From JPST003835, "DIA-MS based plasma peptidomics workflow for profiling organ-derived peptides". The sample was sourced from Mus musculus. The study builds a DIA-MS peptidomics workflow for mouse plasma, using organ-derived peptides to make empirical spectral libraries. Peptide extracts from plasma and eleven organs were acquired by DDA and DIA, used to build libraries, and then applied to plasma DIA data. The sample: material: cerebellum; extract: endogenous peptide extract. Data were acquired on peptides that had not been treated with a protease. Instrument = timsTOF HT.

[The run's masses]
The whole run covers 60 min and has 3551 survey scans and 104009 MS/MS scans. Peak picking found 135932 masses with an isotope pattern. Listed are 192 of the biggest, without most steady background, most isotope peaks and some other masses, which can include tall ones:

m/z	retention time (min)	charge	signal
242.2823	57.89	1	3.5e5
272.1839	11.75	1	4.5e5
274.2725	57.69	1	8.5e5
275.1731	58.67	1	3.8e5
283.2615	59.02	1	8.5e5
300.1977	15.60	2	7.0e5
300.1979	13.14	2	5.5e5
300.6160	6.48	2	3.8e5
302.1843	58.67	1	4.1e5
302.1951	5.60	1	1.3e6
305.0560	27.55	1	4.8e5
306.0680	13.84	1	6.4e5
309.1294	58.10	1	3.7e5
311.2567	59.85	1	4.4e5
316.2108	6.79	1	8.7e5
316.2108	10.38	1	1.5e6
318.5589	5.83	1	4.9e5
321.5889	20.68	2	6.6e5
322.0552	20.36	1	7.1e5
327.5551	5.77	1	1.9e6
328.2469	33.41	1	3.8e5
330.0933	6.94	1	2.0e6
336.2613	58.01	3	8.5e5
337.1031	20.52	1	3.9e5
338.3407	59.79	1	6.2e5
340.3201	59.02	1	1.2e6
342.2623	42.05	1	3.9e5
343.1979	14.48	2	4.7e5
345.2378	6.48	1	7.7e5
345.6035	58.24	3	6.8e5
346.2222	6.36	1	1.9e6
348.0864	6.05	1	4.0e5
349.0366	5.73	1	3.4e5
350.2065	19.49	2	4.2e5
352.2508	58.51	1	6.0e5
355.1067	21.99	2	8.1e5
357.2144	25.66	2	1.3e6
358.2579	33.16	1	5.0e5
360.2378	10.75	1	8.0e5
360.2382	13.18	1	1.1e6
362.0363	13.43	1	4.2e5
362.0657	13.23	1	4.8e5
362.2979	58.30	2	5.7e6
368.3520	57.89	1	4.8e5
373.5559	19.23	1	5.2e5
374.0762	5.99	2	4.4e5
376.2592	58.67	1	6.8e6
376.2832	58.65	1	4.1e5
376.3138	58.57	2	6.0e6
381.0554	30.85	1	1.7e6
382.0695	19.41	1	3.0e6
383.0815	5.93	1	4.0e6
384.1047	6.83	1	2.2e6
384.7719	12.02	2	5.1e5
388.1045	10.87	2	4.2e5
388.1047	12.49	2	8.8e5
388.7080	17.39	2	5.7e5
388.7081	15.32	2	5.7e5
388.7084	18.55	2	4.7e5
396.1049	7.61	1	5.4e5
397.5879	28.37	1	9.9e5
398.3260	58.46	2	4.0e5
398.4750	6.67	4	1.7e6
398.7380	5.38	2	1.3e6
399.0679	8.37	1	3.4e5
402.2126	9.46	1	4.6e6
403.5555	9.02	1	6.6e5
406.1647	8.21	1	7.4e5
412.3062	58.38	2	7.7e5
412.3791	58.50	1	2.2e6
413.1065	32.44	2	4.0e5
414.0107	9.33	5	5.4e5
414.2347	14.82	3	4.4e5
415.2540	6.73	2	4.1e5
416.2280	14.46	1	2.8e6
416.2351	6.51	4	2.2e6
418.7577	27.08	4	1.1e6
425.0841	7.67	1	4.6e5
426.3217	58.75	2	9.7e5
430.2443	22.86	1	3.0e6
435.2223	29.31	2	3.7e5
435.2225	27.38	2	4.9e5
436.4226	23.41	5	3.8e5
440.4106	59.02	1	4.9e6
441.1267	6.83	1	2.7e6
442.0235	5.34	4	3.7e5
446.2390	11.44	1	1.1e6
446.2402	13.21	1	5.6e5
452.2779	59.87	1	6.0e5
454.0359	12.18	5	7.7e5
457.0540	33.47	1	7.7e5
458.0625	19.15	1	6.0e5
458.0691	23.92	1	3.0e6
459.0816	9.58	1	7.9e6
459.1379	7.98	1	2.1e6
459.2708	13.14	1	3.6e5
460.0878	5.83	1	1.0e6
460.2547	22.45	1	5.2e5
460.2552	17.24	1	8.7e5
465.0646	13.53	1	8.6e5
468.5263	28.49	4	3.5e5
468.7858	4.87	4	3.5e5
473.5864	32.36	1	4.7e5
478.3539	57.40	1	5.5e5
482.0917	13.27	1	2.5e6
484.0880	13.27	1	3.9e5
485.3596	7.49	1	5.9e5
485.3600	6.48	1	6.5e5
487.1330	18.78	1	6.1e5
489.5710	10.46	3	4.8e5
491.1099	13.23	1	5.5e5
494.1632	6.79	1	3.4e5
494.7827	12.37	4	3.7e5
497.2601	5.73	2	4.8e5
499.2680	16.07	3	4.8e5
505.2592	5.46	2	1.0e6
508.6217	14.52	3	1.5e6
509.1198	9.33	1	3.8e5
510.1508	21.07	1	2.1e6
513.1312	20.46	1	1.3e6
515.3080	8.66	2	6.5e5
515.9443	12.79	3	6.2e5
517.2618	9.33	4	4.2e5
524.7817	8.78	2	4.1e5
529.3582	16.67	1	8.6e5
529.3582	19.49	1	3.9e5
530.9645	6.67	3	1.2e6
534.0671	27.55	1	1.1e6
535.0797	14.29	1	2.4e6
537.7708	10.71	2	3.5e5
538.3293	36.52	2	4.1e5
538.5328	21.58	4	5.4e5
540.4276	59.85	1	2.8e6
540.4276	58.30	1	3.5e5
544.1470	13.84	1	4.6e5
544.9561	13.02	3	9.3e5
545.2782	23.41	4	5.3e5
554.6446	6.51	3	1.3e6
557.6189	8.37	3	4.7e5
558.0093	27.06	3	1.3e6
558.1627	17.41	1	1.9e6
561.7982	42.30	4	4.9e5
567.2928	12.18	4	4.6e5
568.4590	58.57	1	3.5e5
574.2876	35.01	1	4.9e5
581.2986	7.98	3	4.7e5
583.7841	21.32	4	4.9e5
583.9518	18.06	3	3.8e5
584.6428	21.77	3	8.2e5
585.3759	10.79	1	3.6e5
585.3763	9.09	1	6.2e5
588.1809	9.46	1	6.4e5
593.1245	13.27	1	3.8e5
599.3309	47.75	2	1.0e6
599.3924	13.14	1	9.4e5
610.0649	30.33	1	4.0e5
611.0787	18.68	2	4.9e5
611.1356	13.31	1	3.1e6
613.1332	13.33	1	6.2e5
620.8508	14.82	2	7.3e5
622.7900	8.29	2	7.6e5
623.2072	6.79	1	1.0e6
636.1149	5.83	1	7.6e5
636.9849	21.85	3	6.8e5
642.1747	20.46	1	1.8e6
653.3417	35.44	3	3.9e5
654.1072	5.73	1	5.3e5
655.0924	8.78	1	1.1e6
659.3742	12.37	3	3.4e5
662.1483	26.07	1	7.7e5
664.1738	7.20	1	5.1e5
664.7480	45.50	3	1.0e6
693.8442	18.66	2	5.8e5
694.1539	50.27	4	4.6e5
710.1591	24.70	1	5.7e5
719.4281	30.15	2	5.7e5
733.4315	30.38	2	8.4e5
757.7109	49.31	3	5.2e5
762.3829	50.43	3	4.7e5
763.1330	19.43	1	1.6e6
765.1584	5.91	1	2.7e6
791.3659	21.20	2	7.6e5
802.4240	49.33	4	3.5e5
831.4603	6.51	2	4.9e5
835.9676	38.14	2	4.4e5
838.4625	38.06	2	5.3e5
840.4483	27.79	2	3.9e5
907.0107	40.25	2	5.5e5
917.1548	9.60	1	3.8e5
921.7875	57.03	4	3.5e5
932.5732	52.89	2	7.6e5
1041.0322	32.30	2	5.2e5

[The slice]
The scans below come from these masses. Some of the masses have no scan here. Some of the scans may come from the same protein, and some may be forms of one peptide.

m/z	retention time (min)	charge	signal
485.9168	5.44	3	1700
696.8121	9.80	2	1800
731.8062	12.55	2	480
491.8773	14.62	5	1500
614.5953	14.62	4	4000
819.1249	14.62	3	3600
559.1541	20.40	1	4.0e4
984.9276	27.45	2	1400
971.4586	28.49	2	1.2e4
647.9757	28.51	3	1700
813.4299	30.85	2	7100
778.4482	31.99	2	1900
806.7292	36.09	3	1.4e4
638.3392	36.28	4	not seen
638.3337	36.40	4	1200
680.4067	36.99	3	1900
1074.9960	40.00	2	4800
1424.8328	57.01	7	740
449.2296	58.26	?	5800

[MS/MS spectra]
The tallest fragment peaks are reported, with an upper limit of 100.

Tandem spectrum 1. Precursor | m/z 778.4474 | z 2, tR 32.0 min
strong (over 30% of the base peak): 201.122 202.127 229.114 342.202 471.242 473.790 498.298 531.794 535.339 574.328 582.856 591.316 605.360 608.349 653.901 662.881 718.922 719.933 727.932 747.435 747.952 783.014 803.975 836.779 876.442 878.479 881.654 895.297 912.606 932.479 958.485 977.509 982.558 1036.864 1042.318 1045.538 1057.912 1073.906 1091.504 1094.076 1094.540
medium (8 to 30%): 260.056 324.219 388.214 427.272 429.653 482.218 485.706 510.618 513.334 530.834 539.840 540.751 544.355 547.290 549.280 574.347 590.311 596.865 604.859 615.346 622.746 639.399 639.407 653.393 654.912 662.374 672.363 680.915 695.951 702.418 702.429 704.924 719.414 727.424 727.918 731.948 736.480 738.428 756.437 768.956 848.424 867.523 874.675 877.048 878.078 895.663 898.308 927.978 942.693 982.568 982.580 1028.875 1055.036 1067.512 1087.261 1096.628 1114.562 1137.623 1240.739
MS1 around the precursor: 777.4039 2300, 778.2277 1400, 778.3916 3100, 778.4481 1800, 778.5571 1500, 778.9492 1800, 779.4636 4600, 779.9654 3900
Proposed peptide: DILEVRQKPILMT (90%)
Fragment assignments: 574.328 [y5]; 702.418 [y6]; 229.114 [b2]; 342.202 [b3]; 471.242 [b4]; 982.568 [b8]; 596.865 [b10^2]; 653.393 [b11^2]; 718.922 [b12^2]; 531.794 [b9-NH3^2]; 201.122 [a2]; 653.901 [b11^2 iso1]

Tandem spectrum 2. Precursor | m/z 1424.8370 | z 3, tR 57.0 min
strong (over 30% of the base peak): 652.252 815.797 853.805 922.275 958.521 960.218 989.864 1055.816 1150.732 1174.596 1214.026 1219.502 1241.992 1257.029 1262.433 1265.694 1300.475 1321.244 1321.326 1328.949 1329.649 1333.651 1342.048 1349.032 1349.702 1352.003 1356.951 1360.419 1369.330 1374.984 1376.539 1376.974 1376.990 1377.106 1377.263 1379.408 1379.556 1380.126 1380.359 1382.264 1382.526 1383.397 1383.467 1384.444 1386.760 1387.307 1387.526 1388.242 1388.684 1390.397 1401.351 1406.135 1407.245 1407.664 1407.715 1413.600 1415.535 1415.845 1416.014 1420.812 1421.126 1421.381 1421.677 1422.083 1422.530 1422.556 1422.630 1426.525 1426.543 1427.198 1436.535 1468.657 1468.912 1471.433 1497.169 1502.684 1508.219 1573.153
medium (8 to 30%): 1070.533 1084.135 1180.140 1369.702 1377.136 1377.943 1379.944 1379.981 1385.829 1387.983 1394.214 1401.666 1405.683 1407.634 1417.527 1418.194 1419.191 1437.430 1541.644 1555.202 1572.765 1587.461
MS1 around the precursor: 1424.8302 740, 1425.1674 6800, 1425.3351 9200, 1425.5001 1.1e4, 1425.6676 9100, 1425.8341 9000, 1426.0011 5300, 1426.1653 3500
Proposed peptide: unknown

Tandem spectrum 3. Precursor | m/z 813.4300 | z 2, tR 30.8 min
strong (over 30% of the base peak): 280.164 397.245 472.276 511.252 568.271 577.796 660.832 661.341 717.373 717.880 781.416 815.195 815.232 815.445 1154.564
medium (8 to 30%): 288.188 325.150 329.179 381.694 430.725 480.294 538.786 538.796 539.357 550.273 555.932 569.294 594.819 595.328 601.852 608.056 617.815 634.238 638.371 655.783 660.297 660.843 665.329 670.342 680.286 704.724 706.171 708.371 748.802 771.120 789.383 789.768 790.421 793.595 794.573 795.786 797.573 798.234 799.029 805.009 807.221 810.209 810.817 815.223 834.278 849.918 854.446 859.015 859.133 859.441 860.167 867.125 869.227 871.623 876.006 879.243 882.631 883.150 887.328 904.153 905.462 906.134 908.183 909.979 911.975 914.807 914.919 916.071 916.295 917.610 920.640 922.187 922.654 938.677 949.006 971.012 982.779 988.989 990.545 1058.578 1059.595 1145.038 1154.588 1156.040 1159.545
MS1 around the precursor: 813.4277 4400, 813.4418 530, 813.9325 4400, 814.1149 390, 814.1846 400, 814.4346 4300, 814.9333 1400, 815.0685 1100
Proposed peptide: ASSPPAGPPPPPTPSLVG (90%)
Fragment assignments: 288.188 [y3]; 472.276 [y5]; 1058.578 [y11]; 511.252 [b6]; 568.271 [b7]; 665.329 [b8]; 859.441 [b10]; 1154.588 [b13]; 325.150 [b4-H2O]

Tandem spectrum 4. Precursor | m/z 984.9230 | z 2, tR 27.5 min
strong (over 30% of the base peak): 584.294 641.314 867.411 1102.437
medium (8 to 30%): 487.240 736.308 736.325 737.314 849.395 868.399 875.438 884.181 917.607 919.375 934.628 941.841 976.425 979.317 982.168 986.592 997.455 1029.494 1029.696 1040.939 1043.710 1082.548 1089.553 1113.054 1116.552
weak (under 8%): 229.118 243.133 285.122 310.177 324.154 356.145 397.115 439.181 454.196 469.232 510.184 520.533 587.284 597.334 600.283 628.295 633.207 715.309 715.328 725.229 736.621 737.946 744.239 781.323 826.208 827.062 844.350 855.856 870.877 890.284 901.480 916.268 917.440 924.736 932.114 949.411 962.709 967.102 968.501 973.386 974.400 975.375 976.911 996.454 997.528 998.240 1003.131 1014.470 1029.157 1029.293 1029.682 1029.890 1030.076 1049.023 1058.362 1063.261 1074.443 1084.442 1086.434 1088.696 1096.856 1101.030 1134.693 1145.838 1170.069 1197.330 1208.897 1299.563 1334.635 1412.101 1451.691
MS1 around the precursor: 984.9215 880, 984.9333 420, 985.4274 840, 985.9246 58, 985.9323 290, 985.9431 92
Proposed peptide: VLEEEDEEEPEGPPEEL (99%)
Fragment assignments: 487.240 [y4]; 584.294 [y5]; 641.314 [y6]; 867.411 [y8]; 996.454 [y9]; 600.283 [b5]; 715.309 [b6]; 844.350 [b7]; 973.386 [b8]; 1102.437 [b9]; 243.133 [y2-H2O]; 469.232 [y4-H2O]; 849.395 [y8-H2O]; 1084.442 [b9-H2O]; 1074.443 [a9]; 976.425 [p-NH3^2]; 324.154 [int. PPE]; 356.145 [int. EEP]

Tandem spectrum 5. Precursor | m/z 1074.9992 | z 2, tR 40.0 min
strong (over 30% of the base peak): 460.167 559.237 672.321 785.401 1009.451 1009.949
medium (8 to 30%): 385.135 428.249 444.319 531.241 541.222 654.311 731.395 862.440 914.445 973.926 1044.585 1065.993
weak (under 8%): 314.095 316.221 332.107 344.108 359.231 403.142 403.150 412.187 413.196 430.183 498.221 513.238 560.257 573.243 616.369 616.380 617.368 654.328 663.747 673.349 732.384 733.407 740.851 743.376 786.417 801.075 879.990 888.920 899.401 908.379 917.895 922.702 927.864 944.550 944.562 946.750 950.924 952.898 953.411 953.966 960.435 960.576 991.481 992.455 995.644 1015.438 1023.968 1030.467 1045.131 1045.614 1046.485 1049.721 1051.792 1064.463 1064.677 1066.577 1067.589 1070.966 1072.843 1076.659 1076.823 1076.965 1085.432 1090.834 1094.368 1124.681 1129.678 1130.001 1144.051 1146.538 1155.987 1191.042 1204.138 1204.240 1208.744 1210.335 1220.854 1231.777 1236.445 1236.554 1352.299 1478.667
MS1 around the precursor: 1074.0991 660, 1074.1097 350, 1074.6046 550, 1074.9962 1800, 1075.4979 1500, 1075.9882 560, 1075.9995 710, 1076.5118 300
Proposed peptide: DESAGVILEDEEMDGDKLAI (99%)
Fragment assignments: 316.221 [y3]; 444.319 [y4]; 616.369 [y6]; 731.395 [y7]; 862.440 [y8]; 991.481 [y9]; 332.107 [b3]; 403.150 [b4]; 460.167 [b5]; 559.237 [b6]; 672.321 [b7]; 785.401 [b8]; 914.445 [b9]; 973.926 [b18^2]; 1009.451 [b19^2]; 314.095 [b3-H2O]; 385.135 [b4-H2O]; 541.222 [b6-H2O]; 654.311 [b7-H2O]; 908.379 [b17-H2O^2]; 531.241 [a6]; 1065.993 [p-H2O^2]; 428.249 [int. DKLA]; 1009.949 [b19^2 iso1]

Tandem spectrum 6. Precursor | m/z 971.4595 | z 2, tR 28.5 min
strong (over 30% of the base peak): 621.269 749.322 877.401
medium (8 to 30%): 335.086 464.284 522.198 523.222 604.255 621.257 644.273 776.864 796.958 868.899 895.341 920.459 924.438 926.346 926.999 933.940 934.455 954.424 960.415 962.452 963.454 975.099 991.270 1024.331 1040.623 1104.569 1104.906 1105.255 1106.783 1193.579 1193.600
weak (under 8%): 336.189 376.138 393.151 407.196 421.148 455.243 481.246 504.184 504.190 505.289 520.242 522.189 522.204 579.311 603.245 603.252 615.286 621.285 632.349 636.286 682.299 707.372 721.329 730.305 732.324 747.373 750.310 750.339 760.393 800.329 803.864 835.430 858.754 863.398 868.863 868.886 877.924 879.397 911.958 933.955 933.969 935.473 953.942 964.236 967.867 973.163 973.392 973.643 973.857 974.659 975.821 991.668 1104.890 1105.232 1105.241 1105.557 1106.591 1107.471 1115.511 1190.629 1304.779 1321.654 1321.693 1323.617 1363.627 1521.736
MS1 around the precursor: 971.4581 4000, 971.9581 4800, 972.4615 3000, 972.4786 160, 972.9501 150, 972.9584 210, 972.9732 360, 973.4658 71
Proposed peptide: [Gln->pyro-Glu]-QGHDTVQPNFQQDKFLG (99%)
Fragment assignments: 336.189 [y3]; 464.284 [y4]; 579.311 [y5]; 707.372 [y6]; 835.430 [y7]; 1193.600 [y10]; 1321.654 [y11]; 421.148 [b4]; 522.198 [b5]; 621.257 [b6]; 749.322 [b7]; 960.415 [b9]; 1107.471 [b10]; 1363.627 [b12]; 682.299 [b12^2]; 803.864 [b14^2]; 877.401 [b15^2]; 933.940 [b16^2]; 504.184 [b5-H2O]; 603.252 [b6-H2O]; 868.886 [b15-NH3^2]; 393.151 [a4]; 721.329 [a7]; 962.452 [p-H2O^2]; 615.286 [int. PNFQQ]

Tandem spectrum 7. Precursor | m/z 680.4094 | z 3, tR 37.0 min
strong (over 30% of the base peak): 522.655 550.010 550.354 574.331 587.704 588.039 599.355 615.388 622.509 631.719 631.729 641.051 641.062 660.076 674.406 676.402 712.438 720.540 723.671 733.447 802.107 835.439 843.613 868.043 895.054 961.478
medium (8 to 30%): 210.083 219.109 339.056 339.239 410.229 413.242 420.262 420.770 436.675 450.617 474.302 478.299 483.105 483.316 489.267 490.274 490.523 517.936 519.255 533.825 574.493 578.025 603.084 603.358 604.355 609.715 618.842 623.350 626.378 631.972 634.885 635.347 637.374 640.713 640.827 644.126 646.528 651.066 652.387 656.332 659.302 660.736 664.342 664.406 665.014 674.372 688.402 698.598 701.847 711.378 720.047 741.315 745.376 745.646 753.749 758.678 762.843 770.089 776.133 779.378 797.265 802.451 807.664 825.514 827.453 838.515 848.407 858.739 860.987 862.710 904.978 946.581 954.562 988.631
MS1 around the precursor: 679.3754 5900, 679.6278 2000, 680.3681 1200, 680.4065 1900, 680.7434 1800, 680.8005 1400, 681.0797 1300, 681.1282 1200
Relative to scan 1, the neutral mass is about 483.33 Da heavier. The peaks in common include that scan's y5. Shifted by that mass, divided by the ion's charge: that scan's b2 to 712.438 (b6 here), b3 to 825.514 (b7 here), b4 to 954.562 (b8 here), b10^2 to 838.515 (b14^2 here), b11^2 to 895.054 (b15^2 here).
Proposed peptide: RILTDILEVRQKPILMT (90%)
Fragment assignments: 574.331 [y5]; 599.355 [b5]; 712.438 [b6]; 825.514 [b7]; 954.562 [b8]; 733.447 [b12^2]; 838.515 [b14^2]; 895.054 [b15^2]; 674.406 [p-H2O^3]

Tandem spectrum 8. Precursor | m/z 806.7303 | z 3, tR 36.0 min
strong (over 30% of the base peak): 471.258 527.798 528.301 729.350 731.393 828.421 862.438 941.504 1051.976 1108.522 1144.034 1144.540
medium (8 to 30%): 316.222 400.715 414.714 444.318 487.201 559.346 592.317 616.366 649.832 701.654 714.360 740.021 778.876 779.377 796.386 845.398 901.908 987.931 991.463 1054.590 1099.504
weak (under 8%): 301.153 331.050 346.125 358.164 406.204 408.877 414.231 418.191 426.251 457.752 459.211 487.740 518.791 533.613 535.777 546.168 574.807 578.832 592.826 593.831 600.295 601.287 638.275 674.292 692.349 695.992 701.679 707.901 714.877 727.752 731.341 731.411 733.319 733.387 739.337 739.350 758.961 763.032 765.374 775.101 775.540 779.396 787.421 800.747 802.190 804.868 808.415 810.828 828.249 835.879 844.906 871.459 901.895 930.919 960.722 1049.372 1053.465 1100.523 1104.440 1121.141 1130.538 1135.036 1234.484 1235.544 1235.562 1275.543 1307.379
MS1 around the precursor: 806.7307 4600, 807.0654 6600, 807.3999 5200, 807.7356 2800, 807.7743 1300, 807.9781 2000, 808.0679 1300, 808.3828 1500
Against scan 5, this peptide measures about 269.19 Da heavier. Recurring here: scan 5's y3, y4, y6, y7, y8 and y9. Moved by the same mass: scan 5's b3 to 601.287 (b5 here), b5 to 729.350 (b7 here), b6 to 828.421 (b8 here), b7 to 941.504 (b9 here), b8 to 1054.590 (b10 here).
Proposed peptide: LRDESAGVILEDEEMDGDKLAI (99%)
Fragment assignments: 316.222 [y3]; 444.318 [y4]; 559.346 [y5]; 616.366 [y6]; 731.393 [y7]; 862.438 [y8]; 991.463 [y9]; 1235.544 [y11]; 739.337 [y13^2]; 601.287 [b5]; 301.153 [b5^2]; 729.350 [b7]; 828.421 [b8]; 414.714 [b8^2]; 941.504 [b9]; 471.258 [b9^2]; 1054.590 [b10]; 527.798 [b10^2]; 592.317 [b11^2]; 649.832 [b12^2]; 714.360 [b13^2]; 778.876 [b14^2]; 901.908 [b16^2]; 987.931 [b18^2]; 1051.976 [b19^2]; 1108.522 [b20^2]; 1144.034 [b21^2]; 845.398 [y8-NH3]; 674.292 [y12-NH3^2]; 1144.540 [y21-NH3^2]; 406.204 [b8-NH3^2]; 518.791 [b10-H2O^2]; 835.879 [b15-NH3^2]; 1099.504 [b20-H2O^2]; 1135.036 [b21-H2O^2]; 487.201 [int. LEDE]; 528.301 [b10^2 iso1]; 779.377 [b14^2 iso1]

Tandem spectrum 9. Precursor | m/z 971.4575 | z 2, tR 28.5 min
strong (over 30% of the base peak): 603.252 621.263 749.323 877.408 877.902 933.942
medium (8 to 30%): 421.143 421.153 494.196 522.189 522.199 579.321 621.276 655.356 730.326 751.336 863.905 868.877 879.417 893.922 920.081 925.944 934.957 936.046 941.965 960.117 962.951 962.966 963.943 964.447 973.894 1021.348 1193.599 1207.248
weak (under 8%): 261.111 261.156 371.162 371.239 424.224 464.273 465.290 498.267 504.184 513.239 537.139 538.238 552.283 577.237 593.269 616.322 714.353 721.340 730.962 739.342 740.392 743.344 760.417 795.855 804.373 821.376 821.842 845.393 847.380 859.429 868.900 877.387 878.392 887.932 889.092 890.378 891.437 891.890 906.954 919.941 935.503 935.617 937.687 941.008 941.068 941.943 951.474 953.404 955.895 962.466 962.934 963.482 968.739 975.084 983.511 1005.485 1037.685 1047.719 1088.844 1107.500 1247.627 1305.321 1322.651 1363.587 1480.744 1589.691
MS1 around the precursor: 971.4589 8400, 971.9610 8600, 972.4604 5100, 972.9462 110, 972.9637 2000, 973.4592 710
Same precursor as scan 6 and at about the same time. Shared peaks include scan 6's b4, b5, b6, b7, b15^2, b16^2, y5 and y10.
Proposed peptide: [Gln->pyro-Glu]-QGHDTVQPNFQQDKFLG (99%)
Fragment assignments: 579.321 [y5]; 1193.599 [y10]; 421.143 [b4]; 522.199 [b5]; 621.263 [b6]; 749.323 [b7]; 1107.500 [b10]; 1363.587 [b12]; 877.408 [b15^2]; 933.942 [b16^2]; 906.954 [y16-H2O^2]; 504.184 [b5-H2O]; 603.252 [b6-H2O]; 1589.691 [b14-NH3]; 868.877 [b15-NH3^2]; 593.269 [a6]; 962.466 [p-H2O^2]; 962.951 [p-NH3^2]; 877.902 [b15^2 iso1]

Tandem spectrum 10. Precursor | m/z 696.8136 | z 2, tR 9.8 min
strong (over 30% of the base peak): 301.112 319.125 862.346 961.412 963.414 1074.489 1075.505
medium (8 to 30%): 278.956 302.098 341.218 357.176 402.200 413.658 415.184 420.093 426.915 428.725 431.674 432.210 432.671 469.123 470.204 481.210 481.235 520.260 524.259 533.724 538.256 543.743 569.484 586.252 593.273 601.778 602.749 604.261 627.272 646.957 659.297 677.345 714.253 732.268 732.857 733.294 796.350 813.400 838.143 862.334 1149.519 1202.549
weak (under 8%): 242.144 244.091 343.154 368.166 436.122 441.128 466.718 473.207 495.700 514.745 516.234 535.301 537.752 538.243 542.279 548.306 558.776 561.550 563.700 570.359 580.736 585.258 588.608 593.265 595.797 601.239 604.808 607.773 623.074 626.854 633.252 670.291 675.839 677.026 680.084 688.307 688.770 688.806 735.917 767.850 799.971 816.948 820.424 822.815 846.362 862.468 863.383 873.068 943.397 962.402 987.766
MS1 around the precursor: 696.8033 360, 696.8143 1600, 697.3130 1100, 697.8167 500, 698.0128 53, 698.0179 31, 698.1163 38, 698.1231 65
Proposed peptide: TKGDSDEEVIQDG (99%)
Fragment assignments: 319.125 [y3]; 432.210 [y4]; 402.200 [b4]; 604.261 [b6]; 733.294 [b7]; 862.346 [b8]; 431.674 [b8^2]; 961.412 [b9]; 481.210 [b9^2]; 1074.489 [b10]; 537.752 [b10^2]; 1202.549 [b11]; 601.778 [b11^2]; 659.297 [b12^2]; 301.112 [y3-H2O]; 302.098 [y3-NH3]; 415.184 [y4-NH3]; 586.252 [b6-H2O]; 943.397 [b9-H2O]; 593.265 [b11-NH3^2]; 688.307 [p-NH3^2]; 341.218 [int. VIQ]; 357.176 [int. IQD]; 688.806 [p-NH3^2 iso1]

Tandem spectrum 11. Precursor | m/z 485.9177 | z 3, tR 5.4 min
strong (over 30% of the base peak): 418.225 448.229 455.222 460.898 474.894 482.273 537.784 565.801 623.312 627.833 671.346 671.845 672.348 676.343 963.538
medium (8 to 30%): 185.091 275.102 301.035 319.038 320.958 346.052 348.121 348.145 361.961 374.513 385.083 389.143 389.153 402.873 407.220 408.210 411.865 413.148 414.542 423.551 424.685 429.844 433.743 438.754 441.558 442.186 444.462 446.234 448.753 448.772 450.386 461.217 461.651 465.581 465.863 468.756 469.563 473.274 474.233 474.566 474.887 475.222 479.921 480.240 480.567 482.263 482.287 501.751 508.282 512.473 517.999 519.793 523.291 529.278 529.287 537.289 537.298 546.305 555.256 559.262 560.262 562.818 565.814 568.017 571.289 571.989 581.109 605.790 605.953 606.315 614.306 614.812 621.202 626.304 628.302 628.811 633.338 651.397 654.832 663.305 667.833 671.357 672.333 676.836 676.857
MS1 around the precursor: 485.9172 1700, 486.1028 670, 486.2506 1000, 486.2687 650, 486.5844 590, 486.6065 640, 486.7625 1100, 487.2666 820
Proposed peptide: NSYQPTNKGRYK (99%)
Fragment assignments: 523.291 [y4]; 651.397 [y5]; 433.743 [y7^2]; 963.538 [y8]; 482.273 [y8^2]; 546.305 [y9^2]; 627.833 [y10^2]; 671.346 [y11^2]; 473.274 [y8-H2O^2]; 537.298 [y9-H2O^2]; 537.784 [y9-NH3^2]; 348.121 [b3-NH3]; 479.921 [p-H2O^3]; 480.240 [p-NH3^3]; 671.845 [y11^2 iso1]; 672.348 [y11^2 iso2]

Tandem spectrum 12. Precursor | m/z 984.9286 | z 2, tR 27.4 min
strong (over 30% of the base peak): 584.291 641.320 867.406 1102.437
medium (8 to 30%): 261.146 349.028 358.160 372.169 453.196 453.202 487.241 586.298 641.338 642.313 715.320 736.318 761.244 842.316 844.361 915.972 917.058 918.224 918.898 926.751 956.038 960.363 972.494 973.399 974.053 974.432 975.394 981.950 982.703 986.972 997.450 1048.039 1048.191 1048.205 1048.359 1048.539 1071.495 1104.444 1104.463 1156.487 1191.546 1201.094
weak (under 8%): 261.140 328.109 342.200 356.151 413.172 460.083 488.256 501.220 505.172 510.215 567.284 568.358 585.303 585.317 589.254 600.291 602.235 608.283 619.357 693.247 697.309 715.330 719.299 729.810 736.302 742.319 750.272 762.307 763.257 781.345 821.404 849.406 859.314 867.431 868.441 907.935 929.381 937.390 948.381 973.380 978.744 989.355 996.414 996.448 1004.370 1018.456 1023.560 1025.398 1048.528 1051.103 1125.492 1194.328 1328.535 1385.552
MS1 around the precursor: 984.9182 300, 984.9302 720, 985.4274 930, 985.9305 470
Same precursor as scan 4 and at about the same time. The peaks in common include that scan's b7, b8, b9, y4, y5, y6, y8 and y9.
Proposed peptide: VLEEEDEEEPEGPPEEL (99%)
Fragment assignments: 261.146 [y2]; 487.241 [y4]; 584.291 [y5]; 641.320 [y6]; 867.406 [y8]; 996.448 [y9]; 1125.492 [y10]; 342.200 [b3]; 600.291 [b5]; 715.320 [b6]; 844.361 [b7]; 973.399 [b8]; 1102.437 [b9]; 1328.535 [b11]; 1385.552 [b12]; 849.406 [y8-H2O]; 697.309 [b6-H2O]; 453.196 [int. PPEE]; 501.220 [int. LEEE]; 997.450 [y9 iso1]

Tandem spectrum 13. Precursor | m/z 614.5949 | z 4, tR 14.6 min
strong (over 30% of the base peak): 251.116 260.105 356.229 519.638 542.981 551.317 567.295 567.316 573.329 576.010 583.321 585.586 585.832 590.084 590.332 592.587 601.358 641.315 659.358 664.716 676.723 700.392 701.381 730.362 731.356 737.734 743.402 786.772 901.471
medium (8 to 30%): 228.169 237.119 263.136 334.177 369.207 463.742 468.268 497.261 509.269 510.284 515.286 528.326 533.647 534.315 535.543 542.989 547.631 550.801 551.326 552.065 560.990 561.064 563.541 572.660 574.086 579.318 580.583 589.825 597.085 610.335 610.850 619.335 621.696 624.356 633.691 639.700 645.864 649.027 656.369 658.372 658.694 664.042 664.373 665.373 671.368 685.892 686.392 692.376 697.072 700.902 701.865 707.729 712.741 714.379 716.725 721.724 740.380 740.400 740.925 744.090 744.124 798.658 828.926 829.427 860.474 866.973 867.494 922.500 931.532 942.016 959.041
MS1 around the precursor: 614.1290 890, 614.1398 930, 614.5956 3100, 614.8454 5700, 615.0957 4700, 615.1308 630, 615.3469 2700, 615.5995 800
Proposed peptide: VKQMIKAQKDKEKAVYAKMFA (99%)
Fragment assignments: 237.119 [y2]; 567.295 [y5]; 730.362 [y6]; 829.427 [y7]; 510.284 [y13^3]; 619.335 [y16^3]; 743.402 [y19^3]; 589.825 [y20^4]; 228.169 [b2]; 356.229 [b3]; 528.326 [b9^2]; 585.832 [b10^2]; 542.981 [b14^3]; 576.010 [b15^3]; 583.321 [b5-NH3]; 610.335 [p-NH3^4]; 334.177 [int. AVY]

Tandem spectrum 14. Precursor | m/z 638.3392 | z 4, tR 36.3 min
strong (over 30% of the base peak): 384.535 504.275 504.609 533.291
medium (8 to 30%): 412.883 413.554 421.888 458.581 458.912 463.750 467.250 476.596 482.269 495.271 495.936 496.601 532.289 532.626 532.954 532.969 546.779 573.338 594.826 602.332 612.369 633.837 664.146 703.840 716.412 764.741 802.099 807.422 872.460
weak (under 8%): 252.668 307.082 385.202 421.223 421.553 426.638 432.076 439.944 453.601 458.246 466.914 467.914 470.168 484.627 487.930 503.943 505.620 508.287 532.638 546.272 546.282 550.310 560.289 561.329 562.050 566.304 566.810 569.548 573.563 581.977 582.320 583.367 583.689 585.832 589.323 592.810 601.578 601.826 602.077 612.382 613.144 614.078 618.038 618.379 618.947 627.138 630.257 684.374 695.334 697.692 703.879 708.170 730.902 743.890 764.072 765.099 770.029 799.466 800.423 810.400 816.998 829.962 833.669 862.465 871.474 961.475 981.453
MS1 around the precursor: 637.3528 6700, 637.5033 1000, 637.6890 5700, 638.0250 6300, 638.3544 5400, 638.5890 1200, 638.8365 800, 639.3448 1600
Proposed peptide: RMYDKIFHQADTSLKRWLLE (90%)
Fragment assignments: 716.412 [y5]; 573.338 [y9^2]; 532.954 [y13^3]; 872.460 [y14^2]; 581.977 [y14^3]; 807.422 [b6]; 546.272 [b8^2]; 764.072 [b18^3]; 633.837 [p-H2O^4]

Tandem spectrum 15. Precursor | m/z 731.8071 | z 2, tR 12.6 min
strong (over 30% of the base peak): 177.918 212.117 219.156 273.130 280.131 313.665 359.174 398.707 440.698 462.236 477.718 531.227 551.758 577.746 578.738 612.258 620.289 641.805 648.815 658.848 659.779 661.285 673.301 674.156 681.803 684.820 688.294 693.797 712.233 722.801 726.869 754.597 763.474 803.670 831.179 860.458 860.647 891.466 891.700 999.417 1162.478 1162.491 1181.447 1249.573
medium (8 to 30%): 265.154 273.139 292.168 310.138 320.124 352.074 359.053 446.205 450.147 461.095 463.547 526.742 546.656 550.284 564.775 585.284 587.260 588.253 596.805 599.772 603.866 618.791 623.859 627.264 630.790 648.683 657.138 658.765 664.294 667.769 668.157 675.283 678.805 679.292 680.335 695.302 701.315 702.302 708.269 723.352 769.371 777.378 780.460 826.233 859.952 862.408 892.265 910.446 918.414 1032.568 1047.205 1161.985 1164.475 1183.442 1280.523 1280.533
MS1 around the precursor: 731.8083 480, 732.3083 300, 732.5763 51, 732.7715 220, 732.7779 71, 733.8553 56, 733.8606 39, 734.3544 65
Proposed peptide: HYYDDARTMYQ (45%)
Fragment assignments: 310.138 [y2]; 999.417 [y8]; 1162.478 [y9]; 658.765 [b10^2]; 722.801 [p-H2O^2]

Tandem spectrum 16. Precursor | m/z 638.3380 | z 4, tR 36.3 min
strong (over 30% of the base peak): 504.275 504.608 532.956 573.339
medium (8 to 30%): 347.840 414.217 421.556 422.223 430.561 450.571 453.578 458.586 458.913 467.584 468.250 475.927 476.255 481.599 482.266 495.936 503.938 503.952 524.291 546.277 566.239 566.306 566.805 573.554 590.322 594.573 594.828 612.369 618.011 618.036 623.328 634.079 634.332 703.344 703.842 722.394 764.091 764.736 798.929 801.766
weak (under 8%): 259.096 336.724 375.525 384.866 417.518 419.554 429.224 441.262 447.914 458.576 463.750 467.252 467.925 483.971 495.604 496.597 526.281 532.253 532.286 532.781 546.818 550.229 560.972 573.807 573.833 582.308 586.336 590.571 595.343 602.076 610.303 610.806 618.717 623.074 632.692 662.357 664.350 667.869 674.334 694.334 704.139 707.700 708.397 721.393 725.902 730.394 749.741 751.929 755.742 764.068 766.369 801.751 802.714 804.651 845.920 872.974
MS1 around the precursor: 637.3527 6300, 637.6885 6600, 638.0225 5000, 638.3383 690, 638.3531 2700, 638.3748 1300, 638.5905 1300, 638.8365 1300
Same precursor as scan 14 and at about the same time. Shared peaks include that scan's b8^2, b18^3, y9^2 and y13^3.
Proposed peptide: RMYDKIFHQADTSLKRWLLE (90%)
Fragment assignments: 573.339 [y9^2]; 730.394 [y12^2]; 798.929 [y13^2]; 532.956 [y13^3]; 566.239 [b4]; 694.334 [b5]; 546.277 [b8^2]; 610.303 [b9^2]; 703.344 [b11^2]; 664.350 [b16^3]; 764.068 [b18^3]; 801.766 [b19^3]; 721.393 [y12-H2O^2]; 634.079 [p-NH3^4]; 610.806 [b9^2 iso1]; 634.332 [p-NH3^4 iso1]; 703.842 [b11^2 iso1]

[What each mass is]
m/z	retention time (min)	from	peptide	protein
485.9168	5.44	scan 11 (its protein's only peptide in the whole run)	NSYQPTNKGRYK	Ddx46 (rests on one peptide)
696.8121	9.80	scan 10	TKGDSDEEVIQDG	Isca1
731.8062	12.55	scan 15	HYYDDARTMYQ (only a guess)	Acsl6, if the peptide is right
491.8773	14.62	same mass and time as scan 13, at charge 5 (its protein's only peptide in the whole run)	VKQMIKAQKDKEKAVYAKMFA	Ppid (rests on one peptide)
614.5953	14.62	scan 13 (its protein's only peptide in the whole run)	VKQMIKAQKDKEKAVYAKMFA	Ppid (rests on one peptide)
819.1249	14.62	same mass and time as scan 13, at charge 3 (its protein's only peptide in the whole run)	VKQMIKAQKDKEKAVYAKMFA	Ppid (rests on one peptide)
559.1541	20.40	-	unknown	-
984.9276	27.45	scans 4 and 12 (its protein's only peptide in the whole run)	VLEEEDEEEPEGPPEEL	Uqcc4 (rests on one peptide)
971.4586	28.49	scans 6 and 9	[Gln->pyro-Glu]-QGHDTVQPNFQQDKFLG	Ptgds
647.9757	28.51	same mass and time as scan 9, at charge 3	[Gln->pyro-Glu]-QGHDTVQPNFQQDKFLG	Ptgds
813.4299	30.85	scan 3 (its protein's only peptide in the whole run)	ASSPPAGPPPPPTPSLVG	Tomm40 (rests on one peptide)
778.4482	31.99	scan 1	DILEVRQKPILMT	Uncharacterized protein KIAA0930 homolog (Q3UE31)
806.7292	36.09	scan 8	LRDESAGVILEDEEMDGDKLAI	Ppp1r17
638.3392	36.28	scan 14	RMYDKIFHQADTSLKRWLLE	Acsl6
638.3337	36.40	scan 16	RMYDKIFHQADTSLKRWLLE	Acsl6
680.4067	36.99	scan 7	RILTDILEVRQKPILMT	Uncharacterized protein KIAA0930 homolog (Q3UE31)
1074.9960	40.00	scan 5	DESAGVILEDEEMDGDKLAI	Ppp1r17
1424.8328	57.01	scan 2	unknown	-
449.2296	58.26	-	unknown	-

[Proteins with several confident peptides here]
- Scans 1 and 7: 2 peptides of Uncharacterized protein KIAA0930 homolog (Q3UE31). These scans cover residues 388-404 of its 404 residues.
- Scans 5 and 8: 2 peptides of Protein phosphatase 1 regulatory subunit 17 (Ppp1r17, Q9Z2E4). These scans cover residues 138-159 of its 159 residues.